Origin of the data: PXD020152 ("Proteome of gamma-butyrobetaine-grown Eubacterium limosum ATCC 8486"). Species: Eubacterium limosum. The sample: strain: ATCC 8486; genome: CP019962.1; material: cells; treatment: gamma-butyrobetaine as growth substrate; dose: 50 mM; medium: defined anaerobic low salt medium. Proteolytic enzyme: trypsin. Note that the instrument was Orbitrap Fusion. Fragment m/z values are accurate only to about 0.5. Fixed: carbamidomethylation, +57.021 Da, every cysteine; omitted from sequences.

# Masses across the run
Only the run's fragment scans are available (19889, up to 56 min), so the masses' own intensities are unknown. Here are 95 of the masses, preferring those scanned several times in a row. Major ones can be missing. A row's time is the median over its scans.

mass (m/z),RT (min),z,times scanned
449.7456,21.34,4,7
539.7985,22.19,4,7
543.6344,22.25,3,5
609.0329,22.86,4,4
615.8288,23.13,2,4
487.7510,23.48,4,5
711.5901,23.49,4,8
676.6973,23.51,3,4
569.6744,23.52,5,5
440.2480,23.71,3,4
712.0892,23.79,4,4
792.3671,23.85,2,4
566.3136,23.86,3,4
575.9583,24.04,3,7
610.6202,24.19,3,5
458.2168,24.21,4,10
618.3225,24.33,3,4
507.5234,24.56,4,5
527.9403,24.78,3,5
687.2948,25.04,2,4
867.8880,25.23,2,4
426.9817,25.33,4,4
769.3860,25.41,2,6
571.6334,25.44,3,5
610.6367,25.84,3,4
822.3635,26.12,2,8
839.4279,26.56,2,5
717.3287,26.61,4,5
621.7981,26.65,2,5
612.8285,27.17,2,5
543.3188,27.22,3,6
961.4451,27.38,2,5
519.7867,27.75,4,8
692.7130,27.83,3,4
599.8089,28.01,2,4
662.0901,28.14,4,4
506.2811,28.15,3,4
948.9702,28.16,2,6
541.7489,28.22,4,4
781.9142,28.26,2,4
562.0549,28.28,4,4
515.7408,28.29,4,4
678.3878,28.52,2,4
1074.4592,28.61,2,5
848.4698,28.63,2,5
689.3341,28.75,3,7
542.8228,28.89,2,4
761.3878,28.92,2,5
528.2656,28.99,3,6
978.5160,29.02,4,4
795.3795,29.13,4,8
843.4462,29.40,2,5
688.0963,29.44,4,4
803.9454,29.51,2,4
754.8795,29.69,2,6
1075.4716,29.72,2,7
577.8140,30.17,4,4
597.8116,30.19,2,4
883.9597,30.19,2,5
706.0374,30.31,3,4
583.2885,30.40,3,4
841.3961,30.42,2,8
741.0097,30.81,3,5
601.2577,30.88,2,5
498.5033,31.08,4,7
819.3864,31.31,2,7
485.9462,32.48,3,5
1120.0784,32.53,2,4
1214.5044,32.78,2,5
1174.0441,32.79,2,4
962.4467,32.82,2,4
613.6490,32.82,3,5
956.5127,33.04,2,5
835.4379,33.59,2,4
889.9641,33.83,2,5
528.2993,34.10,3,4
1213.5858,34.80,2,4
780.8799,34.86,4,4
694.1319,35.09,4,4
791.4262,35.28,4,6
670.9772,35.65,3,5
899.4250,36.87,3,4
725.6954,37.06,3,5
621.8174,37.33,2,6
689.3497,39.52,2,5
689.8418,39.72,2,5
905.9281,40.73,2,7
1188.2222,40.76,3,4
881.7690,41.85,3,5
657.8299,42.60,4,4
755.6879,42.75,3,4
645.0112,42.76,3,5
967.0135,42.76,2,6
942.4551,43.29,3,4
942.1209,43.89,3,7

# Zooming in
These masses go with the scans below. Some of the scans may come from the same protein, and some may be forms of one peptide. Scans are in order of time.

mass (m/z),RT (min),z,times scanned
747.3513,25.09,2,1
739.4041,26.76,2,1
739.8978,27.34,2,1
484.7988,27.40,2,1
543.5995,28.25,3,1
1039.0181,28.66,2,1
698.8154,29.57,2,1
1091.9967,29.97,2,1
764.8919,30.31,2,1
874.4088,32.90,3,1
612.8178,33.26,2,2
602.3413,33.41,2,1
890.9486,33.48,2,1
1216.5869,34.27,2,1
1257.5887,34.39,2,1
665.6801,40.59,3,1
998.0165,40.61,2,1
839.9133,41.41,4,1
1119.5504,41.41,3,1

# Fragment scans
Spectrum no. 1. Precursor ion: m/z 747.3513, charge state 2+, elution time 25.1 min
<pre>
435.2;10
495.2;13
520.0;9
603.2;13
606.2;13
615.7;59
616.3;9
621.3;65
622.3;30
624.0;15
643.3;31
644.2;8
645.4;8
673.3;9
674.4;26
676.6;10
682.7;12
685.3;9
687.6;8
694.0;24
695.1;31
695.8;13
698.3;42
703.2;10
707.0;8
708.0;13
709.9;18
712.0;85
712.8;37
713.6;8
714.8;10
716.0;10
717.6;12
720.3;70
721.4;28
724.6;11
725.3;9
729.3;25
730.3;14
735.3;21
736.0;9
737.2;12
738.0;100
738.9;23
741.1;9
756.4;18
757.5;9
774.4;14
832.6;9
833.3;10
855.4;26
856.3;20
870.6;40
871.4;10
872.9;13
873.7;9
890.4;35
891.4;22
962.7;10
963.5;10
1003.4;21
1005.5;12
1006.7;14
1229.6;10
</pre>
Sequence: ENSCLGIVGESGSGK
Match confidence: 0.99
Peak identities:
mz,ion
435.2,y5
621.3,y7
622.3,y7 M+1
643.3,b6-H2O
720.3,y8
721.4,y8 M+1
738.0,precursor-H2O++
756.4,b7-H2O
757.5,b7-H2O M+1
774.4,b7
833.3,y9
855.4,b8-H2O
890.4,y10
891.4,y10 M+1
1003.4,y11

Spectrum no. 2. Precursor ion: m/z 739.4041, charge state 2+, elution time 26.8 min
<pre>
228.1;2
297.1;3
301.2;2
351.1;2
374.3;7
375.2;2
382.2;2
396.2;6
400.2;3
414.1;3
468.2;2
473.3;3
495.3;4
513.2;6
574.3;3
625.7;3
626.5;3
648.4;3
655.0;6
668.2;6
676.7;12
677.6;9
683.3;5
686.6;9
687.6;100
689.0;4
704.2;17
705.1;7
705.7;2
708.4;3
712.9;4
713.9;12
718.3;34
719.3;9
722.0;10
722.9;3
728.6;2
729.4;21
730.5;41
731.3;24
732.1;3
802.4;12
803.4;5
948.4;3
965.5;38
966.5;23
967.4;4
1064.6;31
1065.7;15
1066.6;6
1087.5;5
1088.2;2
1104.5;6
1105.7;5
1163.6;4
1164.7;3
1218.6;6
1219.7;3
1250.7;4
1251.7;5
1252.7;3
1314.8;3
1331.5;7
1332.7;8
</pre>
Sequence: INSVVYNNTVNIK
Match confidence: 0.99
Peak identities:
mz,ion
228.1,b2
297.1,b3-H2O
374.3,y3
375.2,y3 M+1
396.2,b4-H2O
414.1,b4
473.3,y4
495.3,b5-H2O
513.2,b5
574.3,y5
648.4,a6
730.5,precursor-H2O++
802.4,y7
803.4,y7 M+1
948.4,y8-NH3
965.5,y8
966.5,y8 M+1
1064.6,y9
1065.7,y9 M+1
1087.5,b10-NH3
1104.5,b10
1105.7,b10 M+1
1163.6,y10
1164.7,y10 M+1
1218.6,b11
1219.7,b11 M+1
1250.7,y11
1331.5,b12

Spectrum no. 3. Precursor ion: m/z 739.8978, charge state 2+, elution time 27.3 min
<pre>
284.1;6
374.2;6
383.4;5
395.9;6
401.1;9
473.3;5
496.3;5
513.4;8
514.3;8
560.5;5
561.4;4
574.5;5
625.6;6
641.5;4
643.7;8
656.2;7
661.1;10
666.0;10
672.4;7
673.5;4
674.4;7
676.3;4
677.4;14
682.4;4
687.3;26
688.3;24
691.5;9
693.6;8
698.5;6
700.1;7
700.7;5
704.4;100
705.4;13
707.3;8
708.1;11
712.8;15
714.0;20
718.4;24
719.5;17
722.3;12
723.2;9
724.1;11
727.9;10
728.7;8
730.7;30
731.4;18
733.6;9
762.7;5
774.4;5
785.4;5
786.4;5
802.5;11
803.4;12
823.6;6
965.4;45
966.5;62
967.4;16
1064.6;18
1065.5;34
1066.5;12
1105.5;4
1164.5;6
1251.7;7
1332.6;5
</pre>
Against scan 2, this peptide measures about 0.99 Da heavier. Recurring here: scan 2's b5, y3 and y4.
Sequence: INSVVYN[Deamidated]NTVNIK
Match confidence: 0.80
Runners-up: IN[Deamidated]SVVYNNTVNIK (confidence 0.10)
Peak identities for the first candidate:
mz,ion
374.2,y3
473.3,y4
496.3,b5-NH3
513.4,b5
676.3,b6
730.7,precursor-H2O++
774.4,b7-NH3
785.4,y7-H2O
803.4,y7
966.5,y8
967.4,y8 M+1
1065.5,y9
1066.5,y9 M+1
1105.5,b10
1164.5,y10
1251.7,y11
1332.6,b12

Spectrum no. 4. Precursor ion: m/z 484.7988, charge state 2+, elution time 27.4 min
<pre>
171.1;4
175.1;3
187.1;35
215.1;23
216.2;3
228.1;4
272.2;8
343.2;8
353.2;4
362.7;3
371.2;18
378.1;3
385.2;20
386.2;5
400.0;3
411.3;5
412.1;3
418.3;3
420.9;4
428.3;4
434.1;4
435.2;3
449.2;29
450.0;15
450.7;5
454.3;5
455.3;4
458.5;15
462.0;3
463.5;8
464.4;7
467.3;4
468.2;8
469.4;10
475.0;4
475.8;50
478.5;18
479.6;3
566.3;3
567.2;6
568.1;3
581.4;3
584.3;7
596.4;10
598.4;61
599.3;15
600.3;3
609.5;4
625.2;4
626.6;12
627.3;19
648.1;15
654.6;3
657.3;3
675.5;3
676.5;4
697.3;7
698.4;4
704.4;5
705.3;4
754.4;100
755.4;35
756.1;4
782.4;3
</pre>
Sequence: TLGVNVPIR
Match confidence: 0.99
Peak identities:
mz,ion
175.1,y1
187.1,a2
215.1,b2
272.2,b3
353.2,b4-H2O
371.2,b4
385.2,y3
386.2,y3 M+1
468.2,b5-NH3
475.8,precursor-H2O++
566.3,b6-H2O
584.3,b6
598.4,y5
599.3,y5 M+1
697.3,y6
698.4,y6 M+1
754.4,y7
755.4,y7 M+1

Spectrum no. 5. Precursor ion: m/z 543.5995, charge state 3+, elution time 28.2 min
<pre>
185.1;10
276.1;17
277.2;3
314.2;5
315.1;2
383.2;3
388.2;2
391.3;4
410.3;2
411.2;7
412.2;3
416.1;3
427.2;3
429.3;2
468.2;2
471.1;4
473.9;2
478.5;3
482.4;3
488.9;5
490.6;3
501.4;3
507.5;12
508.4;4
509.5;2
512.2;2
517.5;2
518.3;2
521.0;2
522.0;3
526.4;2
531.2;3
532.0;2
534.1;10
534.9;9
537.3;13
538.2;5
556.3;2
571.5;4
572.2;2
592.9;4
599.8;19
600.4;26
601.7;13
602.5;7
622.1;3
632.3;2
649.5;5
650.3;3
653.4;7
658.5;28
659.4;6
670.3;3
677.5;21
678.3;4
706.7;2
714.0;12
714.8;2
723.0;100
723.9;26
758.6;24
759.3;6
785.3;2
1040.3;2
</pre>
Sequence: LAELEKYEDFDTR
Match confidence: 0.99
Peak identities:
mz,ion
185.1,b2
276.1,y2
314.2,b3
391.3,y3
427.2,b4
488.9,b8++
537.3,y8++ or b9-H2O++
556.3,b5
653.4,y5
658.5,y10++
677.5,b11++
714.0,y11-H2O++
723.0,y11++
758.6,y12++

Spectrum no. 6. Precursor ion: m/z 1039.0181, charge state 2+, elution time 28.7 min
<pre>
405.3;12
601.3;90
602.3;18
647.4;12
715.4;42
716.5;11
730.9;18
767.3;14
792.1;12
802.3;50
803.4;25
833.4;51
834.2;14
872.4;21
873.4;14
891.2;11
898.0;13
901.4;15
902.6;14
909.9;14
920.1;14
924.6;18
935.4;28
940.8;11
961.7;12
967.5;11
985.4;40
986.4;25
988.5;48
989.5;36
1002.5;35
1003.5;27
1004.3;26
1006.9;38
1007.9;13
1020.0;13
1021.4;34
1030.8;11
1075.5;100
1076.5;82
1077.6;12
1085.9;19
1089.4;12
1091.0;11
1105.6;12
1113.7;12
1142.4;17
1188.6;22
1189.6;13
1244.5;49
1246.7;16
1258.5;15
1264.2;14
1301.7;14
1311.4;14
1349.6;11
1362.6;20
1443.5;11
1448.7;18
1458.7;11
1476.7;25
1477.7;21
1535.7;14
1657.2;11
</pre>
Sequence: LQGENSM[Oxidation]LISSVSNPVETR
Match confidence: 0.99
Peak identities:
mz,ion
405.3,y3
601.3,y5
602.3,y5 M+1
715.4,y6
716.5,y6 M+1
802.3,y7
803.4,y7 M+1
872.4,b8-NH3
873.4,b8-NH3 M+1
901.4,y8
985.4,b9-NH3
986.4,b9-NH3 M+1
988.5,y9
989.5,y9 M+1
1002.5,b9
1003.5,b9 M+1
1075.5,y10
1076.5,y10 M+1
1089.4,b10
1188.6,y11
1189.6,y11 M+1
1258.5,b12-NH3
1301.7,y12
1362.6,b13
1448.7,y13
1458.7,b14-H2O
1476.7,b14
1477.7,b14 M+1
1535.7,y14

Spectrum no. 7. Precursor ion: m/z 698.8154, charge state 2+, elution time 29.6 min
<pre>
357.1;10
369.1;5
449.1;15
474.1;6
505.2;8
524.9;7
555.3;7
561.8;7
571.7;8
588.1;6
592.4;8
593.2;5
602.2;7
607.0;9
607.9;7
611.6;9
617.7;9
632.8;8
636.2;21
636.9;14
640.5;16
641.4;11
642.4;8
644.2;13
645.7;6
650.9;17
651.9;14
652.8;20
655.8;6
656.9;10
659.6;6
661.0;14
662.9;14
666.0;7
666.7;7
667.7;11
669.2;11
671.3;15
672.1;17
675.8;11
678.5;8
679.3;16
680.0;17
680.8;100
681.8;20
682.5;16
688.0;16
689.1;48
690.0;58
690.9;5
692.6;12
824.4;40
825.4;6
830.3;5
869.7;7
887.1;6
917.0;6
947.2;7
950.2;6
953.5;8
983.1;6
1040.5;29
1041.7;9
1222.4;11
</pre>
Sequence: N[Deamidated]QISEYEEDLR
Match confidence: 0.80
Runners-up: NQ[Deamidated]ISEYEEDLR (confidence 0.15)
Peak identities for the first candidate:
mz,ion
357.1,b3
555.3,b5-H2O
644.2,y5-NH3
690.0,precursor-H2O++
824.4,y6
825.4,y6 M+1
953.5,y7
1040.5,y8
1222.4,b10

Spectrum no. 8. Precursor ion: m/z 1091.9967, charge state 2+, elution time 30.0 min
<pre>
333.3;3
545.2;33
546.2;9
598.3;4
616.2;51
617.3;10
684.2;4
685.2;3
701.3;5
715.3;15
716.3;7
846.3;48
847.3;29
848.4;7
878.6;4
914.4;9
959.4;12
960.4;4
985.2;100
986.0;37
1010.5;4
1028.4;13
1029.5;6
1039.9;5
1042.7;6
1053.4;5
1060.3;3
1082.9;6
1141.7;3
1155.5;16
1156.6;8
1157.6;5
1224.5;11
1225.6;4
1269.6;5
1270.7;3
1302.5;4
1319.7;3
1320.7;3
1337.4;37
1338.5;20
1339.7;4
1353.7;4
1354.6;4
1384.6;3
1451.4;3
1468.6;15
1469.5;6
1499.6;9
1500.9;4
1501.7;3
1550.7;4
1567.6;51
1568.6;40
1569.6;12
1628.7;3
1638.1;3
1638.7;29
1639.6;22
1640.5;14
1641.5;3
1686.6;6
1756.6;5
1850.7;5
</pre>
Sequence: VDPDAGEDDNPVIMVAPDGEK
Match confidence: 0.99
Peak identities:
mz,ion
333.3,y3
545.2,y5
546.2,y5 M+1
598.3,y6-H2O
616.2,y6
617.3,y6 M+1
684.2,b7
715.3,y7
716.3,y7 M+1
846.3,y8
847.3,y8 M+1
914.4,b9
959.4,y9
960.4,y9 M+1
985.2,y19++
1028.4,b10
1029.5,b10 M+1
1082.9,precursor-H2O++
1155.5,y11
1156.6,y11 M+1
1224.5,b12
1225.6,b12 M+1
1269.6,y12
1270.7,y12 M+1
1319.7,b13-H2O
1320.7,b13-H2O M+1
1337.4,b13
1338.5,b13 M+1
1384.6,y13
1468.6,b14
1469.5,b14 M+1
1499.6,y14
1550.7,b15-NH3
1567.6,b15
1568.6,b15 M+1
1628.7,y15
1638.7,b16
1639.6,b16 M+1
1756.6,y17
1850.7,b18

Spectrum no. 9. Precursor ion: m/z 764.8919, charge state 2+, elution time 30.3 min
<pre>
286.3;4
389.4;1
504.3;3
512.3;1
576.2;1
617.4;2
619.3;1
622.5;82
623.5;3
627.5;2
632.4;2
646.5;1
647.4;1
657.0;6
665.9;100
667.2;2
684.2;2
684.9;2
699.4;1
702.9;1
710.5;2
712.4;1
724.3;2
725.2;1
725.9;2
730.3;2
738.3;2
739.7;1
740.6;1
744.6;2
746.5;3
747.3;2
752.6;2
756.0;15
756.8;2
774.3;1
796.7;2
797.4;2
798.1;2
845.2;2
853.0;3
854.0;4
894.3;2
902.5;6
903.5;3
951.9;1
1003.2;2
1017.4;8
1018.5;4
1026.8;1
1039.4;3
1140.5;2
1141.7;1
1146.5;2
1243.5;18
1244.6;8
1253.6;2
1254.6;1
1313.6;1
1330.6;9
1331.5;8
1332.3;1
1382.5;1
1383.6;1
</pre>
Sequence: VVSPEN[Deamidated]GDLLDIEK
Match confidence: 0.98
Peak identities:
mz,ion
286.3,b3
504.3,y4
622.5,y11++
665.9,y12++
756.0,precursor-H2O++
902.5,y8
903.5,y8 M+1
1017.4,y9
1018.5,y9 M+1
1146.5,y10
1243.5,y11
1244.6,y11 M+1
1253.6,b12
1254.6,b12 M+1
1330.6,y12
1331.5,y12 M+1

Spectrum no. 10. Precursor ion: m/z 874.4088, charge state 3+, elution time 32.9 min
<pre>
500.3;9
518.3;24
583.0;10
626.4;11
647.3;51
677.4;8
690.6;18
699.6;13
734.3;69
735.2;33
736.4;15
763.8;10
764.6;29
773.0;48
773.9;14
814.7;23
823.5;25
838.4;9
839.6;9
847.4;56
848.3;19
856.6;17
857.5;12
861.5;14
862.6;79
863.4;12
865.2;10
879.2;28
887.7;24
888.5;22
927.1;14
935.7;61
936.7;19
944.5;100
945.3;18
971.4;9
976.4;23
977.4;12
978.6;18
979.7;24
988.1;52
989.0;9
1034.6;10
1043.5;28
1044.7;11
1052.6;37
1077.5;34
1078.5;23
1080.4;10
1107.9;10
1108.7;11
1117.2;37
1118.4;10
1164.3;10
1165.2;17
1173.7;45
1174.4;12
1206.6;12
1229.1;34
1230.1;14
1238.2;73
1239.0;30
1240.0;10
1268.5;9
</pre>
Sequence: ELEEVTHNQTSFETELSEELEK
Match confidence: 0.99
Peak identities:
mz,ion
518.3,y4
647.3,y5
677.4,y11++
734.3,y6
735.2,y6 M+1
773.0,b13++
823.5,b14++
838.4,b7
847.4,y7
848.3,y7 M+1
944.5,b16++
976.4,y8
977.4,y8 M+1
988.1,b17++
1043.5,b18-H2O++
1052.6,b18++
1077.5,y9
1078.5,y9 M+1
1080.4,b9
1117.2,b19++
1173.7,b20++
1206.6,y10
1229.1,b21-H2O++
1238.2,b21++
1268.5,b11

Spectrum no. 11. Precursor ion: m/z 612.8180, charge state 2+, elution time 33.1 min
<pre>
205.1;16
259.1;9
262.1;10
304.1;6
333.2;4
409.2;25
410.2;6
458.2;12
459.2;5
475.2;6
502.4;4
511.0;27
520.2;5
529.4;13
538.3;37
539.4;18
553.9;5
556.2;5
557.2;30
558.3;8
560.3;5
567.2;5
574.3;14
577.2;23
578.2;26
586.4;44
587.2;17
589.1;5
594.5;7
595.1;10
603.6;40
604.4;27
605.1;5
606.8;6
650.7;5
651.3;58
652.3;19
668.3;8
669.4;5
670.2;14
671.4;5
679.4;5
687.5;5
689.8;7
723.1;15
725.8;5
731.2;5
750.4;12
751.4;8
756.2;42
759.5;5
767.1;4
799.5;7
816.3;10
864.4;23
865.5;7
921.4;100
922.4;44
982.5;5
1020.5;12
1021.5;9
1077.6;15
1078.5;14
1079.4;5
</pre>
Sequence: FGVGNVLEFDK
Match confidence: 0.99
Peak identities:
mz,ion
205.1,b2
262.1,y2
304.1,b3
333.2,a4
409.2,y3
410.2,y3 M+1
458.2,b5-NH3
459.2,b5-NH3 M+1
475.2,b5
511.0,y9++
520.2,y4-H2O
538.3,y4
556.2,b6-H2O
557.2,b6-NH3
558.3,b6-NH3 M+1
574.3,b6
603.6,precursor-H2O++
651.3,y5
652.3,y5 M+1
670.2,b7-NH3
671.4,b7-NH3 M+1
750.4,y6
751.4,y6 M+1
799.5,b8-NH3
816.3,b8
864.4,y7
865.5,y7 M+1
921.4,y8
922.4,y8 M+1
1020.5,y9
1021.5,y9 M+1
1077.6,y10

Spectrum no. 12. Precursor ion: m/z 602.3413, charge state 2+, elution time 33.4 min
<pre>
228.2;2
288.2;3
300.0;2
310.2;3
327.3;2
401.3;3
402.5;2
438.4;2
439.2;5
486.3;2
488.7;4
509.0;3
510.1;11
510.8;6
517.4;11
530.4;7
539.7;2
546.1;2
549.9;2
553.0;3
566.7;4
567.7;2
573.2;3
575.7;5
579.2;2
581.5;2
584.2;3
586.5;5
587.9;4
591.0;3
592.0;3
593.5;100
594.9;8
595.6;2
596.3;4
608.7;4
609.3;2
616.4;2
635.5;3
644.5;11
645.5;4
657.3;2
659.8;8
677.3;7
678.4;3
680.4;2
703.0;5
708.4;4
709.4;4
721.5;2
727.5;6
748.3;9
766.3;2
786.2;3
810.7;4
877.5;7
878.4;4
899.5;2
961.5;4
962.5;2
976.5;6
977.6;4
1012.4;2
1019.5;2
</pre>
Sequence: QVVEAFELLR
Match confidence: 0.99
Peak identities:
mz,ion
228.2,b2
288.2,y2
310.2,b3-NH3
327.3,b3
401.3,y3
510.1,b5-NH3
530.4,y4
593.5,precursor-H2O++
677.3,y5
678.4,y5 M+1
748.3,y6
877.5,y7
878.4,y7 M+1
899.5,b8-NH3
976.5,y8
977.6,y8 M+1

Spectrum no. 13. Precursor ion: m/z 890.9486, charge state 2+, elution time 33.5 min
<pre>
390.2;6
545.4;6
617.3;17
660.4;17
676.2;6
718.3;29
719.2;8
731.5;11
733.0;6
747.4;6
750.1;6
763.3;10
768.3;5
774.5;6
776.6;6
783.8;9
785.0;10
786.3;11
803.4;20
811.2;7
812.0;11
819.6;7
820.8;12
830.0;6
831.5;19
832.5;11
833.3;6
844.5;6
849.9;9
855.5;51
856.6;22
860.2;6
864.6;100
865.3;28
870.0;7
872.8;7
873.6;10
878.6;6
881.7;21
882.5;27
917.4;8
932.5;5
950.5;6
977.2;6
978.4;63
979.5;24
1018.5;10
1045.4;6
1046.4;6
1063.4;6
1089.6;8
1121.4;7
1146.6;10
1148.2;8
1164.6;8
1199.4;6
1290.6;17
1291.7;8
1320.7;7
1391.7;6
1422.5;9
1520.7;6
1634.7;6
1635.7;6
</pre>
Sequence: LTMDENVFLTQVENK
Match confidence: 0.99
Peak identities:
mz,ion
390.2,y3
617.3,y5
676.2,a6
718.3,y6
719.2,y6 M+1
783.8,y13++
786.3,b7-NH3
803.4,b7
831.5,y7
832.5,y7 M+1
881.7,precursor-H2O++
932.5,b8-H2O
950.5,b8
978.4,y8
979.5,y8 M+1
1045.4,b9-H2O
1046.4,b9-NH3
1063.4,b9
1146.6,b10-H2O
1164.6,b10
1320.7,y11
1391.7,b12
1520.7,b13
1634.7,b14
1635.7,b14 M+1

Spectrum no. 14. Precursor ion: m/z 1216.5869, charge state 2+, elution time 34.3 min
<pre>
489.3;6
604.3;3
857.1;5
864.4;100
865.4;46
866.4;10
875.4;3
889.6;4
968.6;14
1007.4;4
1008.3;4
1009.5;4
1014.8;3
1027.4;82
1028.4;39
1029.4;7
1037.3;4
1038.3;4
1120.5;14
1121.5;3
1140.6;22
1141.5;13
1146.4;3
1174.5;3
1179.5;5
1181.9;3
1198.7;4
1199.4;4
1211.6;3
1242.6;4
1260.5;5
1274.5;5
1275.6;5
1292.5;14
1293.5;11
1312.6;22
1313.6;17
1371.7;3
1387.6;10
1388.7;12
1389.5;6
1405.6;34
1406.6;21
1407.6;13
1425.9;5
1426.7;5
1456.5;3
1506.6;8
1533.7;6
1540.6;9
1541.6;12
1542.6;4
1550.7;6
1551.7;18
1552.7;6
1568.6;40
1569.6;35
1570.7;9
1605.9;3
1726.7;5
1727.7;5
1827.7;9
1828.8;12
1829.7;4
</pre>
Sequence: IYDNVTGEDITALYPYDNVTR
Match confidence: 0.99
Peak identities:
mz,ion
489.3,y4
604.3,y5
864.4,y7
865.4,y7 M+1
875.4,b8-NH3
1007.4,b9
1009.5,y8-H2O
1027.4,y8
1028.4,y8 M+1
1120.5,b10
1121.5,b10 M+1
1140.6,y9
1141.5,y9 M+1
1211.6,y10
1274.5,b12-H2O
1275.6,b12-NH3
1292.5,b12
1293.5,b12 M+1
1312.6,y11
1313.6,y11 M+1
1387.6,b13-H2O
1388.7,b13-NH3
1389.5,b13-NH3 M+1
1405.6,b13
1406.6,b13 M+1
1540.6,y13
1550.7,b14-H2O
1551.7,b14-NH3
1552.7,b14-NH3 M+1
1568.6,b14
1569.6,b14 M+1
1726.7,y15
1727.7,y15 M+1
1827.7,y16
1828.8,b16
1829.7,b16 M+1

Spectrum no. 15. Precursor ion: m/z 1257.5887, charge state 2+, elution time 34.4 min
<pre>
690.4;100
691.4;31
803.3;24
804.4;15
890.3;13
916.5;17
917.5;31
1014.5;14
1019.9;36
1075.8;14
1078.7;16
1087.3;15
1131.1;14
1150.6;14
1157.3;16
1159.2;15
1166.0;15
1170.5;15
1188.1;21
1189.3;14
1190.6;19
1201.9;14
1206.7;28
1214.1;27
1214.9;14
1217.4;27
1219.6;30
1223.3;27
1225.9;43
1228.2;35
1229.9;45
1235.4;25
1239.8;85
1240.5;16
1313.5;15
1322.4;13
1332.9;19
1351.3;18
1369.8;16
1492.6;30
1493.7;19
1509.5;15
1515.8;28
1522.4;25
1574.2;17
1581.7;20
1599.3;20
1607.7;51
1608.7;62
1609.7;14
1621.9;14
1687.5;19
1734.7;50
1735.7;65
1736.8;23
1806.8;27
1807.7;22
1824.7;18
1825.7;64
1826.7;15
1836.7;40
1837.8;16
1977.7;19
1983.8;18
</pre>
Sequence: TTGSALFTQN[Deamidated]GCETELIGLEESR
Match confidence: 0.70
Peak identities:
mz,ion
690.4,y6
691.4,y6 M+1
803.3,y7
804.4,y7 M+1
890.3,b9-NH3
916.5,y8
1492.6,y13
1493.7,y13 M+1
1581.7,b15-NH3
1607.7,y14
1608.7,y14 M+1
1735.7,y15
1736.8,y15 M+1
1806.8,b17-H2O
1824.7,b17
1836.7,y16
1837.8,y16 M+1
1977.7,b19-NH3
1983.8,y17

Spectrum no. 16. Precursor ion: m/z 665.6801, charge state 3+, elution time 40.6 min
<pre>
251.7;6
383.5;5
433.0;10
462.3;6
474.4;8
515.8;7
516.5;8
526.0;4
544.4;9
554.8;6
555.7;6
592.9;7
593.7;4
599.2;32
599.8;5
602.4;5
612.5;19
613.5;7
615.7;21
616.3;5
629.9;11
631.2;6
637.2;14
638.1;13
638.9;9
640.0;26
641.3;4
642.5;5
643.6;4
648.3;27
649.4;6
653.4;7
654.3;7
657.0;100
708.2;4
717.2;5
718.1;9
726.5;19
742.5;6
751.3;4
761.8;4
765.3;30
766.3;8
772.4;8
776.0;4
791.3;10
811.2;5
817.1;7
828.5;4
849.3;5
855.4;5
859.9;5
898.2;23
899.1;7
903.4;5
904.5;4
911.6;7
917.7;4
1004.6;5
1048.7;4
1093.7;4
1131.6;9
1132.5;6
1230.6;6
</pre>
Sequence: SLPFVLDDPFVQYDLAR
Match confidence: 0.99
Peak identities:
mz,ion
433.0,y7++
474.4,y4
544.4,b5
554.8,y9++
612.5,y10++
615.7,b11++
637.2,y5
657.0,b6
726.5,y12++
765.3,y6
766.3,y6 M+1
772.4,b7
776.0,y13++
849.3,y14++
898.2,y15++
1131.6,b10
1132.5,b10 M+1
1230.6,b11

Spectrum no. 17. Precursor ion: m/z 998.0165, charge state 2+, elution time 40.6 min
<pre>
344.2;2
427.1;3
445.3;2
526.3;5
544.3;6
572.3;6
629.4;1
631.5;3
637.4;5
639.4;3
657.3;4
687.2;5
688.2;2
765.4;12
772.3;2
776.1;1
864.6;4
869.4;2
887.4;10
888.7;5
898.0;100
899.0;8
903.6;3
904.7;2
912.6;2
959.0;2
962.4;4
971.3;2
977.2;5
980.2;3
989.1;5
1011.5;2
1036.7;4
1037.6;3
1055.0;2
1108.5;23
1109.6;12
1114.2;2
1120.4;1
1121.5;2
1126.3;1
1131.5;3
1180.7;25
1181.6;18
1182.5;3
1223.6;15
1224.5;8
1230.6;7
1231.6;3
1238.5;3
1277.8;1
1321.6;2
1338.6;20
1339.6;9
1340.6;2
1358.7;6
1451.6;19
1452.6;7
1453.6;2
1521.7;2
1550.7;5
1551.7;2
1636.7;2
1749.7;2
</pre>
The same neutral mass as scan 16, at another charge and at about the same time. Shared peaks include scan 16's b5, b6, b7, b10, b11, y5, y6 and y15++.
Sequence: SLPFVLDDPFVQYDLAR
Match confidence: 0.99
Peak identities:
mz,ion
427.1,b4-H2O
445.3,b4
526.3,b5-H2O
544.3,b5
637.4,y5
639.4,b6-H2O
657.3,b6
765.4,y6
772.3,b7
864.6,y7
869.4,b8-H2O
887.4,b8
898.0,y15++
989.1,precursor-H2O++
1108.5,y9
1109.6,y9 M+1
1131.5,b10
1223.6,y10
1224.5,y10 M+1
1230.6,b11
1231.6,b11 M+1
1338.6,y11
1339.6,y11 M+1
1358.7,b12
1451.6,y12
1452.6,y12 M+1
1521.7,b13
1550.7,y13
1551.7,y13 M+1
1636.7,b14
1749.7,b15

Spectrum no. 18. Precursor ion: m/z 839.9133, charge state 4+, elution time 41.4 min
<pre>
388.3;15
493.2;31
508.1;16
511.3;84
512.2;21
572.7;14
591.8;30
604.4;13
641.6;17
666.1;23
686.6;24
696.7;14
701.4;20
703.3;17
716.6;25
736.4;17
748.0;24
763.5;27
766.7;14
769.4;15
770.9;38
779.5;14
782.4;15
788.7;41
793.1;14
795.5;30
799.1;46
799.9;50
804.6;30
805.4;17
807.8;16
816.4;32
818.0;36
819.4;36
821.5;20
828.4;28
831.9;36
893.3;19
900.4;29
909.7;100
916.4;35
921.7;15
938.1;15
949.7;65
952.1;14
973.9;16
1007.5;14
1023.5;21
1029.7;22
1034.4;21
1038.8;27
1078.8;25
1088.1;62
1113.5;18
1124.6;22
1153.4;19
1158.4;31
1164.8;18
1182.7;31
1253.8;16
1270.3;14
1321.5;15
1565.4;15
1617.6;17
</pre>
Sequence: SPGGLVPETAEDEQEEYDEVPLTAVEAILQK
Match confidence: 0.90
Peak identities:
mz,ion
388.3,y3
511.3,b6
512.2,b6 M+1
572.7,y5
641.6,y12++
701.4,y6
909.7,y16++ or b10
916.4,b17++
973.9,b18++ or y17++
1038.8,b19++ or b11
1088.1,b20++
1164.8,y11-H2O
1182.7,y11
1270.3,b24-H2O++

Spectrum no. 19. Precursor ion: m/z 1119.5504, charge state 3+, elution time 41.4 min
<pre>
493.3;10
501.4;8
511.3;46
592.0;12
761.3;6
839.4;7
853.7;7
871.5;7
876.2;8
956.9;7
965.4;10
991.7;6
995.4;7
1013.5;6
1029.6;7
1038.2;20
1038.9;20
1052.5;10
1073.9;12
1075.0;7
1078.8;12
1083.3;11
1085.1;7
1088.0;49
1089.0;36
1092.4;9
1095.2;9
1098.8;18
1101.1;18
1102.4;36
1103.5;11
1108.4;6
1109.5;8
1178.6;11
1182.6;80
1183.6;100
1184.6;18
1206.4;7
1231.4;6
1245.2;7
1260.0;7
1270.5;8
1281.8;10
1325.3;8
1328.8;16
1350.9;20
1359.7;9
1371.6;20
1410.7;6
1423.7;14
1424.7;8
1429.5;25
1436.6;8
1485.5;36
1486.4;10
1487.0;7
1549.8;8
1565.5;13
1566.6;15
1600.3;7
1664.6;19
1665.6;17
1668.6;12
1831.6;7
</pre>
Same neutral mass as scan 18, in a different charge state and at about the same time. The peaks in common include scan 18's b6, b20++ and y11.
Sequence: SPGGLVPETAEDEQEEYDEVPLTAVEAILQK
Match confidence: 0.90
Peak identities:
mz,ion
493.3,b6-H2O
501.4,y4
511.3,b6
592.0,y11++
761.3,b15-H2O++
871.5,y8
1038.2,y18++
1038.9,b19++
1088.0,b20++
1102.4,y19++
1182.6,y11
1260.0,y22++
1270.5,b24-H2O++ or b24-NH3++
1281.8,y12
1328.8,b25++
1423.7,y25++
1485.5,b28++
1668.6,b16
1831.6,b17

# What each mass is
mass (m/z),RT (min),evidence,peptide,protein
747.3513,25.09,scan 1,ENSCLGIVGESGSGK,ABC transporter ATP-binding protein (A0AAC9QXL5)
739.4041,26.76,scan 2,INSVVYNNTVNIK,YhaN AAA domain-containing protein (A0AAC9W300)
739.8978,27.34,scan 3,INSVVYN[Deamidated]NTVNIK (site uncertain),YhaN AAA domain-containing protein (A0AAC9W300)
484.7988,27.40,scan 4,TLGVNVPIR,Phosphate propanoyltransferase (A0ABT5USW4)
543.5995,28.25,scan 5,LAELEKYEDFDTR,YhaN AAA domain-containing protein (A0AAC9W300)
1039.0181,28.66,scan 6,LQGENSM[Oxidation]LISSVSNPVETR,YhaN AAA domain-containing protein (A0AAC9W300)
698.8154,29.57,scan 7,N[Deamidated]QISEYEEDLR (site uncertain),YhaN AAA domain-containing protein (A0AAC9W300)
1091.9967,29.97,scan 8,VDPDAGEDDNPVIMVAPDGEK,YhaN AAA domain-containing protein (A0AAC9W300)
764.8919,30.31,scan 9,VVSPEN[Deamidated]GDLLDIEK,YhaN AAA domain-containing protein (A0AAC9W300)
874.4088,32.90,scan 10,ELEEVTHNQTSFETELSEELEK,YhaN AAA domain-containing protein (A0AAC9W300)
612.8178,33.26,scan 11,FGVGNVLEFDK,YhaN AAA domain-containing protein (A0AAC9W300)
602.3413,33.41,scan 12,QVVEAFELLR,ABC transporter ATP-binding protein (A0AAC9QXL5)
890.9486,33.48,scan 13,LTMDENVFLTQVENK,YhaN AAA domain-containing protein (A0AAC9W300)
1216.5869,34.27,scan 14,IYDNVTGEDITALYPYDNVTR,YhaN AAA domain-containing protein (A0AAC9W300)
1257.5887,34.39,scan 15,TTGSALFTQN[Deamidated]GCETELIGLEESR (uncertain),"ABC transporter ATP-binding protein (A0AAC9QXL5), if the peptide is right"
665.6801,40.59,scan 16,SLPFVLDDPFVQYDLAR,YhaN AAA domain-containing protein (A0AAC9W300)
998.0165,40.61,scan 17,SLPFVLDDPFVQYDLAR,YhaN AAA domain-containing protein (A0AAC9W300)
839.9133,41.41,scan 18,SPGGLVPETAEDEQEEYDEVPLTAVEAILQK,YhaN AAA domain-containing protein (A0AAC9W300)
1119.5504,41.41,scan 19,SPGGLVPETAEDEQEEYDEVPLTAVEAILQK,YhaN AAA domain-containing protein (A0AAC9W300)

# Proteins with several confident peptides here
- Scans 1 and 12: 2 peptides of ABC transporter ATP-binding protein (B2M23_19510, A0AAC9QXL5). These scans cover residues 31-45 and 193-202 of its 282 residues. Scan 15 may belong here too.
- Scans 2, 3, 5, 6, 7, 8, 9, 10, 11, 13, 14, 16, 17, 18 and 19: 12 peptides of YhaN AAA domain-containing protein (B2M23_11885, A0AAC9W300). These scans cover residues 104-124, 134-146, 282-294, 439-469, 495-509, 512-533, 577-597, 614-632, 640-650, 702-715 and 730-757 of its 799 residues.